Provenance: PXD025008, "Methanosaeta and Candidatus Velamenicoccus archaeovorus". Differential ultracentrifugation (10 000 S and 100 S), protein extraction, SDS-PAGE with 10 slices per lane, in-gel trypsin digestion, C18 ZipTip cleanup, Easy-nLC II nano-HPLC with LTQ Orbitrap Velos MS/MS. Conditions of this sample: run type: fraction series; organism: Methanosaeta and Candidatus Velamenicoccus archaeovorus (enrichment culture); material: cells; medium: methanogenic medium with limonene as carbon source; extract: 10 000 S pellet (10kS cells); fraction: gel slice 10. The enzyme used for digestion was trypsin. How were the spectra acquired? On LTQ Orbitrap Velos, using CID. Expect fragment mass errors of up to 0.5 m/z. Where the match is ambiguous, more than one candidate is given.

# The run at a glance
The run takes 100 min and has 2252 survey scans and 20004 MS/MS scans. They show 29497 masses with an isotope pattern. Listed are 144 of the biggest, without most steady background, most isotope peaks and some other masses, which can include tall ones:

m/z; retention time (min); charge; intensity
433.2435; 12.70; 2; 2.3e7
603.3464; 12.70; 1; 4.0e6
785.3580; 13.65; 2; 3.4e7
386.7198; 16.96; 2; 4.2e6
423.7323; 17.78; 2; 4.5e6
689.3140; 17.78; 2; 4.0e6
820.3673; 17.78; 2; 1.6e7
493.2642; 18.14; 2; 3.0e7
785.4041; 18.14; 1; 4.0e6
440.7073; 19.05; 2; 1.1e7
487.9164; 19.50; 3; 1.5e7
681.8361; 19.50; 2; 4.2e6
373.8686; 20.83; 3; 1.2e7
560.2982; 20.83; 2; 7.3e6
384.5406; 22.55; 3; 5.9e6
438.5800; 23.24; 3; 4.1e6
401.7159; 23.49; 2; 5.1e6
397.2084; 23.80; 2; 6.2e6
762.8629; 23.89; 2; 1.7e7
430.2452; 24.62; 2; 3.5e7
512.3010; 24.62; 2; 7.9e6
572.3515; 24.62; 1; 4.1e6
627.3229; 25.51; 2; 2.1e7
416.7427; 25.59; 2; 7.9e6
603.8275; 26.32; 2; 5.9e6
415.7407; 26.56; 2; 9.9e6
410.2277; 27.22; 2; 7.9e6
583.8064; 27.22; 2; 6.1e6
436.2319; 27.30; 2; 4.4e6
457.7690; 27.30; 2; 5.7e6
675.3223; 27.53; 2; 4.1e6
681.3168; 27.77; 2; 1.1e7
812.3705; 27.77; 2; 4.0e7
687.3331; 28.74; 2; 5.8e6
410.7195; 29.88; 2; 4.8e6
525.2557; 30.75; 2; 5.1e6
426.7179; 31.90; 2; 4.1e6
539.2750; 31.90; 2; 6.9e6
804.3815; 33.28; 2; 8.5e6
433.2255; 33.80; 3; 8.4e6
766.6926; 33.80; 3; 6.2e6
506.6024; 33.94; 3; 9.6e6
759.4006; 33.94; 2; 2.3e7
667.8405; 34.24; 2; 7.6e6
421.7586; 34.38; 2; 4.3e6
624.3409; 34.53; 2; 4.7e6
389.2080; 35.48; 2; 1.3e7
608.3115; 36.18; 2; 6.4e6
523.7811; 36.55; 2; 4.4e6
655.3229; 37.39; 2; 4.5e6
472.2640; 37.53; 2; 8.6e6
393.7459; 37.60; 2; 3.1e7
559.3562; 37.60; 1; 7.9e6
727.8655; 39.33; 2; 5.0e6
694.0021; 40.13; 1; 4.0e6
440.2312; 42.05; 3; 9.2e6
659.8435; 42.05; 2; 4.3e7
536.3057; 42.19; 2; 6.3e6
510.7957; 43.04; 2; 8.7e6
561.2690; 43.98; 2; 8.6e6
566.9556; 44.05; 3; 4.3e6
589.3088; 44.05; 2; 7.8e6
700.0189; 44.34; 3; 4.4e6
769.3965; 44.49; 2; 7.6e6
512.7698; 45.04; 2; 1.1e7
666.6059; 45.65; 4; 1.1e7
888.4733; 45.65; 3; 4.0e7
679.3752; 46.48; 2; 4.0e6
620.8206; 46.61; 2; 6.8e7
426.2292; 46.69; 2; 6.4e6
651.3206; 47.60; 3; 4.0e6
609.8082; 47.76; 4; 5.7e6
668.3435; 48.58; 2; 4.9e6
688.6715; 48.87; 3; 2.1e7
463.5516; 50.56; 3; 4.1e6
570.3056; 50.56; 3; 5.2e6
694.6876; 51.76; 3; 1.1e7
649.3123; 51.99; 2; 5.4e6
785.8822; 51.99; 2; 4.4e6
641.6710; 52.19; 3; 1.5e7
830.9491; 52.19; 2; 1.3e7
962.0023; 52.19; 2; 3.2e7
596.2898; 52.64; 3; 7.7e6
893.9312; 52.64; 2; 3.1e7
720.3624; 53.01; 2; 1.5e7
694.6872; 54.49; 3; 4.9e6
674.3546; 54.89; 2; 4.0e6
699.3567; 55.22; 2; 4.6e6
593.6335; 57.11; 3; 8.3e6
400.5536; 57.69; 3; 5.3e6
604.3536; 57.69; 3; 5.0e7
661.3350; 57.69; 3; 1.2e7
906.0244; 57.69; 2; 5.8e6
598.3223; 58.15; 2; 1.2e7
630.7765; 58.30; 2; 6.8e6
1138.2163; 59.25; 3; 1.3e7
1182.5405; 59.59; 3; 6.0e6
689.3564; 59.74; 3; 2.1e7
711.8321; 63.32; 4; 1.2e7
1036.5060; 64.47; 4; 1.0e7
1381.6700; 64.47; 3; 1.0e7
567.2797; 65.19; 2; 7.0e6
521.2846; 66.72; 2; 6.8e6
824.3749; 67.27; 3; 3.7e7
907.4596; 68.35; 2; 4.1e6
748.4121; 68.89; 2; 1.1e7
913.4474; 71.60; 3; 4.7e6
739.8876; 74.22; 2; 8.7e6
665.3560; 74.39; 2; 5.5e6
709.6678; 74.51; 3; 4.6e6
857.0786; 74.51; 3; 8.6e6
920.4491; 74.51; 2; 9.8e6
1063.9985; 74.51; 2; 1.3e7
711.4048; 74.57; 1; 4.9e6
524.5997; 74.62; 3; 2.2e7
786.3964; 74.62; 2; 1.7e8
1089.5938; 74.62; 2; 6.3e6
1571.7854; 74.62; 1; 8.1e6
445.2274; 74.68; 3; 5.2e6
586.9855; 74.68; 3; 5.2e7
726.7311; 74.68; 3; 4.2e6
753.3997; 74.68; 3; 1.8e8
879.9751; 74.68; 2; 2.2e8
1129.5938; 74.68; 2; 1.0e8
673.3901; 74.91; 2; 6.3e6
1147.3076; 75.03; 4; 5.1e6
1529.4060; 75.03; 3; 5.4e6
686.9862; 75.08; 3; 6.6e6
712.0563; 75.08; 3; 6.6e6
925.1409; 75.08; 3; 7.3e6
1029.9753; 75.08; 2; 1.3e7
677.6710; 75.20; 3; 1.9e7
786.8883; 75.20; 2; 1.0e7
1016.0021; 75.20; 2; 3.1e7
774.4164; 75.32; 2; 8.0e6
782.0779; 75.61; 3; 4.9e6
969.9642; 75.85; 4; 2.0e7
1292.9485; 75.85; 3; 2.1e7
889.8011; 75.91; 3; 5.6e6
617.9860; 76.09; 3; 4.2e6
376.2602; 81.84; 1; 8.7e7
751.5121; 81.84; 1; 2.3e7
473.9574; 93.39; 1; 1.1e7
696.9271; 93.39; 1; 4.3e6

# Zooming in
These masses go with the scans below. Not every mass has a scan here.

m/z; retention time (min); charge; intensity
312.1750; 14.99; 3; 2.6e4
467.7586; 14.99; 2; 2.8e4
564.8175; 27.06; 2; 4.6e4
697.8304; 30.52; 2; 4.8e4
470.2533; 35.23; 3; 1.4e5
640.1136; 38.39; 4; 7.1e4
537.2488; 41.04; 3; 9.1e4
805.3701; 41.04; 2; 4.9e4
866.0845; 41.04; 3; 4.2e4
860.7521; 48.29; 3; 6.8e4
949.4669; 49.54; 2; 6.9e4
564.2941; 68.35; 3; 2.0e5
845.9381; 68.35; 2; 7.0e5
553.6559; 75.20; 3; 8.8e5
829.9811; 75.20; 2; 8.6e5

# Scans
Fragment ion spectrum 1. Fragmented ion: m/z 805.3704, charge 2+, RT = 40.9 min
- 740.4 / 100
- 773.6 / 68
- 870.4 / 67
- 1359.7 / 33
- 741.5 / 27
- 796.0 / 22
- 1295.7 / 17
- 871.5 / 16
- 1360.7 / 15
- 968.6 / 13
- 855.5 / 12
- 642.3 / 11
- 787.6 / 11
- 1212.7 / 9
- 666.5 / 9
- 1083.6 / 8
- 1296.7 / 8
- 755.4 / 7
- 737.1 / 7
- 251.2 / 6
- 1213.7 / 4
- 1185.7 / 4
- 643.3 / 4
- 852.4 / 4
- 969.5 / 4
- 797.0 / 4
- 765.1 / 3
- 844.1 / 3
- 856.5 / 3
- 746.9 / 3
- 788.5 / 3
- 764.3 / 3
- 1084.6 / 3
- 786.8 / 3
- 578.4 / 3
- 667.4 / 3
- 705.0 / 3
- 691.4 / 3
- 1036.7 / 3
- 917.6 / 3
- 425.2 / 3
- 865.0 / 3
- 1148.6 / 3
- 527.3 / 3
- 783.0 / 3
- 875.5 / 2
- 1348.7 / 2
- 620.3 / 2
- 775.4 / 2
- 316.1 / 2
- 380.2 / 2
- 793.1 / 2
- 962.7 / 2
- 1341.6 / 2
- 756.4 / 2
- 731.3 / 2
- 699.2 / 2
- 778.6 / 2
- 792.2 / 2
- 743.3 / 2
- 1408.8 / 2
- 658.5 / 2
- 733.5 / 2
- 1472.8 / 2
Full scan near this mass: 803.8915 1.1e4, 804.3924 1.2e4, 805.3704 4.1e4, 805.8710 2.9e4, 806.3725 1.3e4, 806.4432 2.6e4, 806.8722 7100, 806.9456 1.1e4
First choice: HIM(ox)EDIDPAFYSR (confident)
Annotated peaks:
  251.2 b2
  380.2 b3-H2O
  425.2 y3
  527.3 b4
  642.3 b5
  737.1 y12^2
  740.4 y6
  741.5 y6 isotope
  755.4 b6
  756.4 b6 isotope
  852.4 b7-H2O
  855.5 y7
  856.5 y7 isotope
  870.4 b7
  871.5 b7 isotope
  968.6 y8
  969.5 y8 isotope
  1083.6 y9
  1084.6 y9 isotope
  1185.7 b10
  1212.7 y10
  1213.7 y10 isotope
  1341.6 y11-H2O
  1348.7 b11
  1359.7 y11
  1360.7 y11 isotope
  1472.8 y12

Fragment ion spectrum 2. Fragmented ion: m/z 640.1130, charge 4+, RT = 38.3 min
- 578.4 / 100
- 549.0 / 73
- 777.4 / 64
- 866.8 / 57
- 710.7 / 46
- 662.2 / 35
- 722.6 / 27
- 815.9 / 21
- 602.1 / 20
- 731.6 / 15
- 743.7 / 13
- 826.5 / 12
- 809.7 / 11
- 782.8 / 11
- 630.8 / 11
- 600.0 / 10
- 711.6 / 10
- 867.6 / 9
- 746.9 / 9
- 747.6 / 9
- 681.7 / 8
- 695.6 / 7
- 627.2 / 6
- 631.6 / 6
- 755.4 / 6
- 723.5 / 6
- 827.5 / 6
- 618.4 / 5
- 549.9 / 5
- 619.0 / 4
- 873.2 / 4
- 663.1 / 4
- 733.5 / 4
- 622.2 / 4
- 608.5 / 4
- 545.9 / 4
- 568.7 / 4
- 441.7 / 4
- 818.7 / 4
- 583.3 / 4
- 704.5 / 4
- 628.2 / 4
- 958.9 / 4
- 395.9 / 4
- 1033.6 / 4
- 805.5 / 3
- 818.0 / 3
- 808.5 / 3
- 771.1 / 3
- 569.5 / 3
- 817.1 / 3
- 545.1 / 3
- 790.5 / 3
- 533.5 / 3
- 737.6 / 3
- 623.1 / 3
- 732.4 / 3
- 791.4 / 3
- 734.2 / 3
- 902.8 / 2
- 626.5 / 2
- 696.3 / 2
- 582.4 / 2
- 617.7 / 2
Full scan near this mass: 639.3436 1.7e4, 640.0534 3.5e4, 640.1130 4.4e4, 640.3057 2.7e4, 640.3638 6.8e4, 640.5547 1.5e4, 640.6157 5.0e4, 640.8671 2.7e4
First choice: GSSQNPAIAPAAAVPTVVVPEKPTKK (confident)
Annotated peaks:
  578.4 y17^3
  602.1 y18^3
  662.2 y12^2
  746.9 y14^2
  755.4 b8
  782.8 y15^2
  818.0 y16^2
  826.5 b9
  866.8 y17^2

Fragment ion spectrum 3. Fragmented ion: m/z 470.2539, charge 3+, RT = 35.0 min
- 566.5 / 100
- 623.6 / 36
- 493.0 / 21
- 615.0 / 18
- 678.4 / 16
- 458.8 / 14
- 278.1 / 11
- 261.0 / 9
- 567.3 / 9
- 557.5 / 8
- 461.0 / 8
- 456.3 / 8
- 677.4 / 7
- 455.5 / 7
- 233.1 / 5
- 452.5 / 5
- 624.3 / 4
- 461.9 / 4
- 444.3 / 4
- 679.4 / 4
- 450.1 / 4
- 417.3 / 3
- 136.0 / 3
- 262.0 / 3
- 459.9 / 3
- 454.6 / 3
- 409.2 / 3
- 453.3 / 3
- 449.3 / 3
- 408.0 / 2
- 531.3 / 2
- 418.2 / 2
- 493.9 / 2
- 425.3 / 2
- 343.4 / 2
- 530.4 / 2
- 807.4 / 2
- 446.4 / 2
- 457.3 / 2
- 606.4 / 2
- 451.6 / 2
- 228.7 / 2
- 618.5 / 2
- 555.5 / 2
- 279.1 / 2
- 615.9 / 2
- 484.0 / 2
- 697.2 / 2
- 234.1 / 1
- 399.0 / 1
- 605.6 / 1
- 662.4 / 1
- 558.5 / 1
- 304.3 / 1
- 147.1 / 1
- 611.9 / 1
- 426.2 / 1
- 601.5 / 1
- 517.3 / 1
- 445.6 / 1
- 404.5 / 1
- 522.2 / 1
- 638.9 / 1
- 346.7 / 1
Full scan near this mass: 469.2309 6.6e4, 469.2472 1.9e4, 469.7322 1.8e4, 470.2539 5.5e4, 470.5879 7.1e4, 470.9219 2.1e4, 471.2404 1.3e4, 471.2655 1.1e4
First choice: YNFPSDKTPIVK (confident)
Annotated peaks:
  261.0 b2-NH3
  278.1 b2
  343.4 y6^2
  425.3 b3
  444.3 y8^2
  456.3 y4
  457.3 y4 isotope
  493.0 y9^2
  557.5 y5
  558.5 y5 isotope
  566.5 y10^2
  623.6 y11^2

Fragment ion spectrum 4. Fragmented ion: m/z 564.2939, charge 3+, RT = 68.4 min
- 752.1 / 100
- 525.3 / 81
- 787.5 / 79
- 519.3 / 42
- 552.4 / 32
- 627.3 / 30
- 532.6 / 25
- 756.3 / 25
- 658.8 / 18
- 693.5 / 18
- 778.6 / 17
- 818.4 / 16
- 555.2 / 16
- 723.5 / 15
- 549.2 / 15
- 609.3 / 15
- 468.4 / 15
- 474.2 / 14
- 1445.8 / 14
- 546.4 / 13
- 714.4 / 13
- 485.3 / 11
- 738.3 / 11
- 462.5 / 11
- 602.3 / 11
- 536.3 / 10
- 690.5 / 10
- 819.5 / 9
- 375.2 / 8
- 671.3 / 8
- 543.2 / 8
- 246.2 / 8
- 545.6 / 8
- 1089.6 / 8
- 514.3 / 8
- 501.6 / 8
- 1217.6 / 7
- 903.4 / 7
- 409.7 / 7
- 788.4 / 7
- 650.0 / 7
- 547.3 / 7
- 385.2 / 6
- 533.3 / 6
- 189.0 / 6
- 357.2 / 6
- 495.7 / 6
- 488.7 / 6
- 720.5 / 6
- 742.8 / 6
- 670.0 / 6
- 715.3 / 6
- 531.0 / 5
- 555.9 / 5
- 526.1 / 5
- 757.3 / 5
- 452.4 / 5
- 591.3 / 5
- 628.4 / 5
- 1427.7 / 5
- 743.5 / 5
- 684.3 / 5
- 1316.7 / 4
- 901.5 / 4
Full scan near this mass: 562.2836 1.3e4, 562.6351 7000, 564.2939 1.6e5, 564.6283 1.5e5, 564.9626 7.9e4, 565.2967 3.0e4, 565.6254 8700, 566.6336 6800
First choice: STPVELEFWQVEKV (confident)
Annotated peaks:
  189.0 b2
  246.2 y2
  375.2 y3
  385.2 b4
  452.4 b8^2
  468.4 y7^2
  474.2 y4
  514.3 b5
  532.6 y8^2
  536.3 b9-H2O^2
  602.3 y5
  609.3 b10^2 or b6-H2O
  627.3 b6
  628.4 b6 isotope
  650.0 b11-H2O^2
  658.8 b11^2
  714.4 b12-H2O^2
  723.5 b12^2
  738.3 b7-H2O
  742.8 y12-H2O^2
  752.1 y12^2
  756.3 b7
  757.3 b7 isotope
  778.6 b13-H2O^2
  787.5 b13^2
  903.4 b8
  1089.6 b9
  1217.6 b10
  1316.7 b11
  1427.7 b12-H2O
  1445.8 b12

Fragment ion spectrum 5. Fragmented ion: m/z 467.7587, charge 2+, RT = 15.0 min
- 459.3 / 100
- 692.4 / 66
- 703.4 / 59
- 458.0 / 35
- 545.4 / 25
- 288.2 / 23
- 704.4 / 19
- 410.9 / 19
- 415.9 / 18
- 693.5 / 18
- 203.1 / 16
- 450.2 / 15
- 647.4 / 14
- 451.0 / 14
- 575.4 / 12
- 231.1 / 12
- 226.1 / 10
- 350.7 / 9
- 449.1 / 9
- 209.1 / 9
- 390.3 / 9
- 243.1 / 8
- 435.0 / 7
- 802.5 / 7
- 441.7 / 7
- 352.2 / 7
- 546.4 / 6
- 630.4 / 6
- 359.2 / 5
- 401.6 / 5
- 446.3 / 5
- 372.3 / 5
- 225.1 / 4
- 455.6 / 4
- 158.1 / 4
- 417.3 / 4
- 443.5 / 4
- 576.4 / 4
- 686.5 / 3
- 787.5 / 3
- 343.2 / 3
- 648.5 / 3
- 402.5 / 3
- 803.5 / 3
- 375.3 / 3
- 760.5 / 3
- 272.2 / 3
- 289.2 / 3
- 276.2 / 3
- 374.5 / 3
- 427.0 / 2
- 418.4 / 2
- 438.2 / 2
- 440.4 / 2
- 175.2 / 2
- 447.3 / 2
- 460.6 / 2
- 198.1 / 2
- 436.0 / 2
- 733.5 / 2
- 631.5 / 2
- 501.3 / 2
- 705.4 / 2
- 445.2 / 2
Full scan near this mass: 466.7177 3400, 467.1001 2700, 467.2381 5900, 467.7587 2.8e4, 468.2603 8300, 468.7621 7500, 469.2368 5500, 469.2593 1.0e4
First choice: NKFQEIR (fairly confident)
Annotated peaks:
  158.1 y1-NH3
  175.2 y1
  225.1 b2-H2O
  226.1 b2-NH3
  243.1 b2
  288.2 y2
  372.3 b3-H2O
  390.3 b3
  410.9 y6^2
  417.3 y3
  501.3 b4-NH3
  545.4 y4
  546.4 y4 isotope
  630.4 b5-NH3
  631.5 b5-NH3 isotope
  647.4 b5
  648.5 b5 isotope
  692.4 y5
  693.5 y5 isotope
  760.5 b6
  802.5 y6-H2O

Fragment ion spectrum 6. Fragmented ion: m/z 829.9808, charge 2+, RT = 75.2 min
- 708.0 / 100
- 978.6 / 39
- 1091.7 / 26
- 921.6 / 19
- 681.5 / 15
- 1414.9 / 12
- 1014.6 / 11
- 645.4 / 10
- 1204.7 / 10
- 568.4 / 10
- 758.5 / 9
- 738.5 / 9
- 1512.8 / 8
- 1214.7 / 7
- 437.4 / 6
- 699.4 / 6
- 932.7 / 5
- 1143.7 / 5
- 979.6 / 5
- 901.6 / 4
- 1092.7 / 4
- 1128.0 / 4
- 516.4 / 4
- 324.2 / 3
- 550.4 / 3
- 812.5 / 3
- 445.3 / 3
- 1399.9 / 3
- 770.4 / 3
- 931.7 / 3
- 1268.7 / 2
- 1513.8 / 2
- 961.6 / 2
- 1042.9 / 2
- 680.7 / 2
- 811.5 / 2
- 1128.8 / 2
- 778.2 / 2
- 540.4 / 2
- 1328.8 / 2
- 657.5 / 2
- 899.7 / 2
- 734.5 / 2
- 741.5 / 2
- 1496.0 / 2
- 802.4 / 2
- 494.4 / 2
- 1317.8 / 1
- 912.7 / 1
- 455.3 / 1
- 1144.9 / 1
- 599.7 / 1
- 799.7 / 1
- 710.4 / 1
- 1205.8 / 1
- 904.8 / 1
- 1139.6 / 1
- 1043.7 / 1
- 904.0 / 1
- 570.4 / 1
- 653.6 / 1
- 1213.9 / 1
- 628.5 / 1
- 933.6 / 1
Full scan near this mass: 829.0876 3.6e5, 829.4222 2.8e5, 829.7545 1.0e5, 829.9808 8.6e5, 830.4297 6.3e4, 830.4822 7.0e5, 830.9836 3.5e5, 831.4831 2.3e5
First choice: LMPIIIGYLEANAIK (confident)
Annotated peaks:
  324.2 b3-H2O
  437.4 b4-H2O
  445.3 y4
  516.4 y5
  550.4 b5-H2O
  568.4 b5
  645.4 y6
  681.5 b6
  708.0 y13^2
  738.5 b7
  758.5 y7
  901.6 b8
  921.6 y8
  961.6 y9-NH3
  978.6 y9
  979.6 y9 isotope
  1014.6 b9
  1091.7 y10
  1092.7 y10 isotope
  1143.7 b10
  1144.9 b10 isotope
  1204.7 y11
  1205.8 y11 isotope
  1214.7 b11
  1328.8 b12
  1399.9 b13
  1414.9 y13
  1512.8 b14
  1513.8 b14 isotope

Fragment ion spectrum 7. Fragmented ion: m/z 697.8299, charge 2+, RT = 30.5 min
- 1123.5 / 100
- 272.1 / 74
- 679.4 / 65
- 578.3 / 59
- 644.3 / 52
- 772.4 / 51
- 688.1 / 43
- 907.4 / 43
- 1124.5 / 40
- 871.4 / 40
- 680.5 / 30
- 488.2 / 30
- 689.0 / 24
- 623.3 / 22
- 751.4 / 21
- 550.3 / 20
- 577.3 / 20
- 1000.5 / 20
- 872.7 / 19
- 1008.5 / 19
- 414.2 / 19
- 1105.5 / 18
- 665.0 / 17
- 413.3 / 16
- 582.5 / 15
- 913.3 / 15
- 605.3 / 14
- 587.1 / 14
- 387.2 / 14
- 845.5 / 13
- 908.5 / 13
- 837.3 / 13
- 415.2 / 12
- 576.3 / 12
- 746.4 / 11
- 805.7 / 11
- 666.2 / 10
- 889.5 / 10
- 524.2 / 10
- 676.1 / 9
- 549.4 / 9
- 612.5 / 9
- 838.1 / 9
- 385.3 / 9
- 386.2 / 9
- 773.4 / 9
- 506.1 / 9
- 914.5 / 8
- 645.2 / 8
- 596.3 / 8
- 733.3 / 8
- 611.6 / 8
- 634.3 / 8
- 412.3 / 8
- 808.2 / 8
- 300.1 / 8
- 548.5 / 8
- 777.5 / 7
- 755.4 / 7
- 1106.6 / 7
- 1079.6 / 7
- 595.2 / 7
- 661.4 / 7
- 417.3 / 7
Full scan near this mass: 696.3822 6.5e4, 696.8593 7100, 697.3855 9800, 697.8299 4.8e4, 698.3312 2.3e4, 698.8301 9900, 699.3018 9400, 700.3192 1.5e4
First choice: SGSYEVQGVTDPR (confident)
Annotated peaks:
  272.1 y2
  387.2 y3
  488.2 y4
  506.1 b5-H2O
  524.2 b5
  582.5 y10^2
  605.3 b6-H2O
  623.3 b6
  644.3 y6
  645.2 y6 isotope
  733.3 b7-H2O
  751.4 b7
  755.4 y7-NH3
  772.4 y7
  773.4 y7 isotope
  871.4 y8
  907.4 b9
  908.5 b9 isotope
  1000.5 y9
  1008.5 b10
  1105.5 b11-H2O
  1123.5 b11
  1124.5 b11 isotope

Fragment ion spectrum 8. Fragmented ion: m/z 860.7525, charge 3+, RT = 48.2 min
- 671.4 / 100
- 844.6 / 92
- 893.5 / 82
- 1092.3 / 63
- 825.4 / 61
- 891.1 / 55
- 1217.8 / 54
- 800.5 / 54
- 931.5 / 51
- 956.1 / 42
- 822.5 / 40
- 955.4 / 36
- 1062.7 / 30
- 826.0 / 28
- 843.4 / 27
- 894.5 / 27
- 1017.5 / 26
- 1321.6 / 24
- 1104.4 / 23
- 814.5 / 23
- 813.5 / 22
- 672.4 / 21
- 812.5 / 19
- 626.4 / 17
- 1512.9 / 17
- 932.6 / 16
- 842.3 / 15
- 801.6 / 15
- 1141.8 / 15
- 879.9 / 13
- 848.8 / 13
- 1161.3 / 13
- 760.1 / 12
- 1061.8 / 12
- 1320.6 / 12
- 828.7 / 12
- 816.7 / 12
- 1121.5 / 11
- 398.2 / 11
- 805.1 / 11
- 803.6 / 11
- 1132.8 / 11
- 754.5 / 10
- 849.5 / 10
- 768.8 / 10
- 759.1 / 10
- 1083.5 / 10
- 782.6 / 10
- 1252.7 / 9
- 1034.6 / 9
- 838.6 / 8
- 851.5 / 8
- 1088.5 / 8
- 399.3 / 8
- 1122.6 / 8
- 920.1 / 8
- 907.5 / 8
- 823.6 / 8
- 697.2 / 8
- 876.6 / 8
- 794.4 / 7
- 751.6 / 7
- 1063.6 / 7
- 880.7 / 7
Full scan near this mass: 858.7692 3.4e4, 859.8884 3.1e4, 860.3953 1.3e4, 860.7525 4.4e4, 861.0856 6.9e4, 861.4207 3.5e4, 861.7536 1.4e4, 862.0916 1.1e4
First choice: VAQVPQQAAPAAEEQMMEPAENLK (fairly confident)
Annotated peaks:
  398.2 b4
  671.4 y6
  672.4 y6 isotope
  760.1 b15^2
  794.4 a8
  800.5 y7
  801.6 y7 isotope
  822.5 b8
  823.6 b8 isotope
  825.4 b16^2
  844.6 y15^2
  876.6 b9-NH3
  879.9 y16^2
  891.1 b17^2
  893.5 b9
  894.5 b9 isotope
  931.5 y8
  932.6 y8 isotope
  955.4 b18^2
  1034.6 y19-H2O^2
  1061.8 b11
  1062.7 y9
  1063.6 y9 isotope
  1092.3 y20^2
  1104.4 b21^2
  1141.8 y21^2
  1161.3 b22^2
  1217.8 b23^2

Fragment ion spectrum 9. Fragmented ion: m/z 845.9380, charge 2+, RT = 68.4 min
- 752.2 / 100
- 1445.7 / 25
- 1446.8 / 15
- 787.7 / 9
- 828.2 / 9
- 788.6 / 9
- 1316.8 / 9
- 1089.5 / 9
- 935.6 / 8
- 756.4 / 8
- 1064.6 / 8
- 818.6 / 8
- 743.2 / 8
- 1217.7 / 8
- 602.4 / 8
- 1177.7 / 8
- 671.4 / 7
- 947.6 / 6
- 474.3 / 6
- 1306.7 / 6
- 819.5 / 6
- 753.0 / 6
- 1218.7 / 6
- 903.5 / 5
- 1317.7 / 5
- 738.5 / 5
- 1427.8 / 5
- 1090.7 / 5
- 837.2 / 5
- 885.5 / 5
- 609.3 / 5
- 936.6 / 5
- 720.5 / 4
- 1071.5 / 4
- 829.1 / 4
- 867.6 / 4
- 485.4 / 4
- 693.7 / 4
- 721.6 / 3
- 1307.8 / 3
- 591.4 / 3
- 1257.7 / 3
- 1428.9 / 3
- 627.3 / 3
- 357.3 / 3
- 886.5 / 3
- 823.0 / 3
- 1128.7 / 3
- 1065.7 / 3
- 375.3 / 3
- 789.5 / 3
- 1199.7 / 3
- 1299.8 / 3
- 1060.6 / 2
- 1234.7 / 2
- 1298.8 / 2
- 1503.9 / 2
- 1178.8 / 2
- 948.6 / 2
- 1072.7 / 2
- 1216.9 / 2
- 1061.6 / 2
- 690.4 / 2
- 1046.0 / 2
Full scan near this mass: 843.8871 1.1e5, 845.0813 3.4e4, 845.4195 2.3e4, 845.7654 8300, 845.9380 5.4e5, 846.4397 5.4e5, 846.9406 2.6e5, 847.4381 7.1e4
Same neutral mass as scan 4, in a different charge state and at about the same time. The peaks in common include scan 4's b10, b11, b12, b13^2, y3, y4, y5 and y12^2.
First choice: STPVELEFWQVEKV (confident)
Annotated peaks:
  375.3 y3
  474.3 y4
  602.4 y5
  609.3 b6-H2O
  627.3 b6
  738.5 b7-H2O
  752.2 y12^2
  756.4 b7
  787.7 b13^2
  788.6 y6
  789.5 y6 isotope
  885.5 b8-H2O
  886.5 b8-H2O isotope
  903.5 b8
  935.6 y7
  936.6 y7 isotope
  1064.6 y8
  1065.7 y8 isotope
  1071.5 b9-H2O
  1089.5 b9
  1090.7 b9 isotope
  1177.7 y9
  1178.8 y9 isotope
  1199.7 b10-H2O
  1217.7 b10
  1218.7 b10 isotope
  1298.8 b11-H2O
  1306.7 y10
  1307.8 y10 isotope
  1316.8 b11
  1317.7 b11 isotope
  1427.8 b12-H2O
  1445.7 b12
  1446.8 b12 isotope

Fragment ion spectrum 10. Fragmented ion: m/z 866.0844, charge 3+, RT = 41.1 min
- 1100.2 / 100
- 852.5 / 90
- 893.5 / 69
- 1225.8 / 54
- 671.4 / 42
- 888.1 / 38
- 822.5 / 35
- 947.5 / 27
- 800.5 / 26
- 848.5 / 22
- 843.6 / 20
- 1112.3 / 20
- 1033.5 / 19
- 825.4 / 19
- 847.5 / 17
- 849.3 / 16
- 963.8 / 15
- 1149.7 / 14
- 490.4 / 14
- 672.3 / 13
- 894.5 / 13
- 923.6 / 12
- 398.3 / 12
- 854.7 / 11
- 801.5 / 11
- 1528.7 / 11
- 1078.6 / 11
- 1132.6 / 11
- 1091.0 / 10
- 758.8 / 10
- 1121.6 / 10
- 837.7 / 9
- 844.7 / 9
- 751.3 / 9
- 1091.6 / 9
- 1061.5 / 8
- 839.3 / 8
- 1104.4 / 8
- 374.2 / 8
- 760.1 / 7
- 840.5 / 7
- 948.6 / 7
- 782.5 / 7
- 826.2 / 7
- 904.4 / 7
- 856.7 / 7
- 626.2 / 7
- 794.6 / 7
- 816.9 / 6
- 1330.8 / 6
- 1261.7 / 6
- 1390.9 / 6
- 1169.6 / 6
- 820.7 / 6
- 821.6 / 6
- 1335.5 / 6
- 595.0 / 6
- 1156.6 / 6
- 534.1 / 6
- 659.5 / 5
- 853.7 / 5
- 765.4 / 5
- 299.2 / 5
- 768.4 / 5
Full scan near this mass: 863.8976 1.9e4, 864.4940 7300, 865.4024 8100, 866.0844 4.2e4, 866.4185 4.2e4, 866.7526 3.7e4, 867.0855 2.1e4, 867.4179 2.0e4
Against scan 8, this peptide measures about 16.00 Da heavier. Recurring here: scan 8's b4, b8, b9, b16^2, y6 and y7. Shifted by that mass, divided by the ion's charge: that scan's b18^2 to 963.8, b21^2 to 1112.3, b23^2 to 1225.8, y8 to 947.5, y9 to 1078.6.
First choice: VAQVPQQAAPAAEEQMM(ox)EPAENLK (confident)
Annotated peaks:
  299.2 b3
  374.2 y3
  398.3 b4
  671.4 y6
  672.3 y6 isotope
  768.4 y13^2
  782.5 y7-H2O
  794.6 a8
  800.5 y7
  801.5 y7 isotope
  822.5 b8
  825.4 b16^2
  843.6 y15-H2O^2
  852.5 y15^2
  888.1 y16^2
  893.5 b9
  894.5 b9 isotope
  923.6 y17^2
  947.5 y8
  948.6 y8 isotope
  963.8 b18^2
  1061.5 y9-NH3 or b11
  1078.6 y9
  1100.2 y20^2
  1112.3 b21^2
  1132.6 b12
  1149.7 y21^2
  1225.8 b23^2
  1261.7 b13
  1335.5 y11
  1390.9 b14

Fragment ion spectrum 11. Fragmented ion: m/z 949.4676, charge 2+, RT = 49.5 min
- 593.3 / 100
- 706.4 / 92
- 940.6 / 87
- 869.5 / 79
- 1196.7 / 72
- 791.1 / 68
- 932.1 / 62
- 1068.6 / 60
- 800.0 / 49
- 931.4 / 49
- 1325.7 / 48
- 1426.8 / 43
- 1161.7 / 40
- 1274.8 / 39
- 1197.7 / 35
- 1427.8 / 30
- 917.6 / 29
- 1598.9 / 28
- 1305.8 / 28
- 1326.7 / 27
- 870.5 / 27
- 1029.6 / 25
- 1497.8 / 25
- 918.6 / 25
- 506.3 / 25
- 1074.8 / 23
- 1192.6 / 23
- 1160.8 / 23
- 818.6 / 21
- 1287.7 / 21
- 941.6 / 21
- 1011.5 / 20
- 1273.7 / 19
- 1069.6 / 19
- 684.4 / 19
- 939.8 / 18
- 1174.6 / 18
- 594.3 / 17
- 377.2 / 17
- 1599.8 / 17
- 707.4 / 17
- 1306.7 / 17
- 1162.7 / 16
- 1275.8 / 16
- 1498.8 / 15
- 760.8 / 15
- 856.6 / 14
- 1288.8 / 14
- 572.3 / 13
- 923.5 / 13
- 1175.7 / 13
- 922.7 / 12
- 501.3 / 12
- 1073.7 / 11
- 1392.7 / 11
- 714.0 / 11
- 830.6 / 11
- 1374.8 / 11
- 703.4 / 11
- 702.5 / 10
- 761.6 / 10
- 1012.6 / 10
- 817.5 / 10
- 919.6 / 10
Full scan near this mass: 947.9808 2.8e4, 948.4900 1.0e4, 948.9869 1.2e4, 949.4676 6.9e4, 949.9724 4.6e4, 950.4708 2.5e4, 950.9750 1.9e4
First choice: WLTATEQQAYLSETTR (confident)
Annotated peaks:
  506.3 y4
  593.3 y5
  594.3 y5 isotope
  684.4 b6-H2O
  702.5 b6
  706.4 y6
  707.4 y6 isotope
  714.0 y12^2
  791.1 y14-H2O^2
  800.0 y14^2
  830.6 b7
  856.6 y15^2
  869.5 y7
  870.5 y7 isotope
  923.5 y8-NH3
  1011.5 b9-H2O
  1029.6 b9
  1068.6 y9
  1069.6 y9 isotope
  1174.6 b10-H2O
  1192.6 b10
  1196.7 y10
  1197.7 y10 isotope
  1287.7 b11-H2O
  1288.8 b11-H2O isotope
  1305.8 b11
  1306.7 b11 isotope
  1325.7 y11
  1326.7 y11 isotope
  1374.8 b12-H2O
  1392.7 b12
  1426.8 y12
  1427.8 y12 isotope
  1497.8 y13
  1498.8 y13 isotope
  1598.9 y14
  1599.8 y14 isotope

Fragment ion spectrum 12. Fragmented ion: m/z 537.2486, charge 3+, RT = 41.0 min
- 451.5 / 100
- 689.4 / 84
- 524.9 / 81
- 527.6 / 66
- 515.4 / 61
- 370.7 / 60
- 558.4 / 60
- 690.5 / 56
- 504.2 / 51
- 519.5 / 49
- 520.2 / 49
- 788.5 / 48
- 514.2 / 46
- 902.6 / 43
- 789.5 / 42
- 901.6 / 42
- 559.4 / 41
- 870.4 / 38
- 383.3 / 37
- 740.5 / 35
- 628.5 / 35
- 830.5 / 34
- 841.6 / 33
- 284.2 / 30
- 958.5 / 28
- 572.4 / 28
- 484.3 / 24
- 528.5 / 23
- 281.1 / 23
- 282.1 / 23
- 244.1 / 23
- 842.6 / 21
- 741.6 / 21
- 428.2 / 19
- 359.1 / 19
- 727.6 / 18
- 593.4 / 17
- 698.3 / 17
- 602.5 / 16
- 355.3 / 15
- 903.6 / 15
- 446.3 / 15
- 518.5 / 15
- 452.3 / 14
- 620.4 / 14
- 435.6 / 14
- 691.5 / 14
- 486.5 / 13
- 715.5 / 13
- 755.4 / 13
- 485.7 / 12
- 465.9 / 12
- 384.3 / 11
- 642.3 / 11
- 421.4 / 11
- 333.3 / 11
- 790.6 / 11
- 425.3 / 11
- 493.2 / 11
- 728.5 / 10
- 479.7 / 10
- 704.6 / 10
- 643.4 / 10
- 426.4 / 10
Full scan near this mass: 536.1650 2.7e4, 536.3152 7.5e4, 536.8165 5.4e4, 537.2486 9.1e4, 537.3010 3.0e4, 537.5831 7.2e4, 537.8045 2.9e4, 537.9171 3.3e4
The same neutral mass as scan 1, in a different charge state and at about the same time. Shared peaks include scan 1's b5, b6, b7, y3 and y6.
First choice: HIM(ox)EDIDPAFYSR (confident)
Annotated peaks:
  244.1 y2-H2O
  370.7 y6^2
  425.3 y3
  428.2 y7^2
  484.3 b8^2
  572.4 y4
  593.4 b10^2
  642.3 b5
  740.5 y6
  741.6 y6 isotope
  755.4 b6
  870.4 b7

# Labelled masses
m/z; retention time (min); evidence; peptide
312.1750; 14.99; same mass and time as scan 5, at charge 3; NKFQEIR
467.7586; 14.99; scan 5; NKFQEIR
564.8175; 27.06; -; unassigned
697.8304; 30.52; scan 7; SGSYEVQGVTDPR
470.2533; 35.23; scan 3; YNFPSDKTPIVK
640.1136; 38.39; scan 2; GSSQNPAIAPAAAVPTVVVPEKPTKK
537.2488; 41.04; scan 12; HIM(ox)EDIDPAFYSR
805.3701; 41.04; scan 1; HIM(ox)EDIDPAFYSR
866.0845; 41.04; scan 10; VAQVPQQAAPAAEEQMM(ox)EPAENLK
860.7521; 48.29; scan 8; VAQVPQQAAPAAEEQMMEPAENLK
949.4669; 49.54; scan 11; WLTATEQQAYLSETTR
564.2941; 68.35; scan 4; STPVELEFWQVEKV
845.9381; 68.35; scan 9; STPVELEFWQVEKV
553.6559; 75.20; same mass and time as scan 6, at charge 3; LMPIIIGYLEANAIK
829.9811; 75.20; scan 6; LMPIIIGYLEANAIK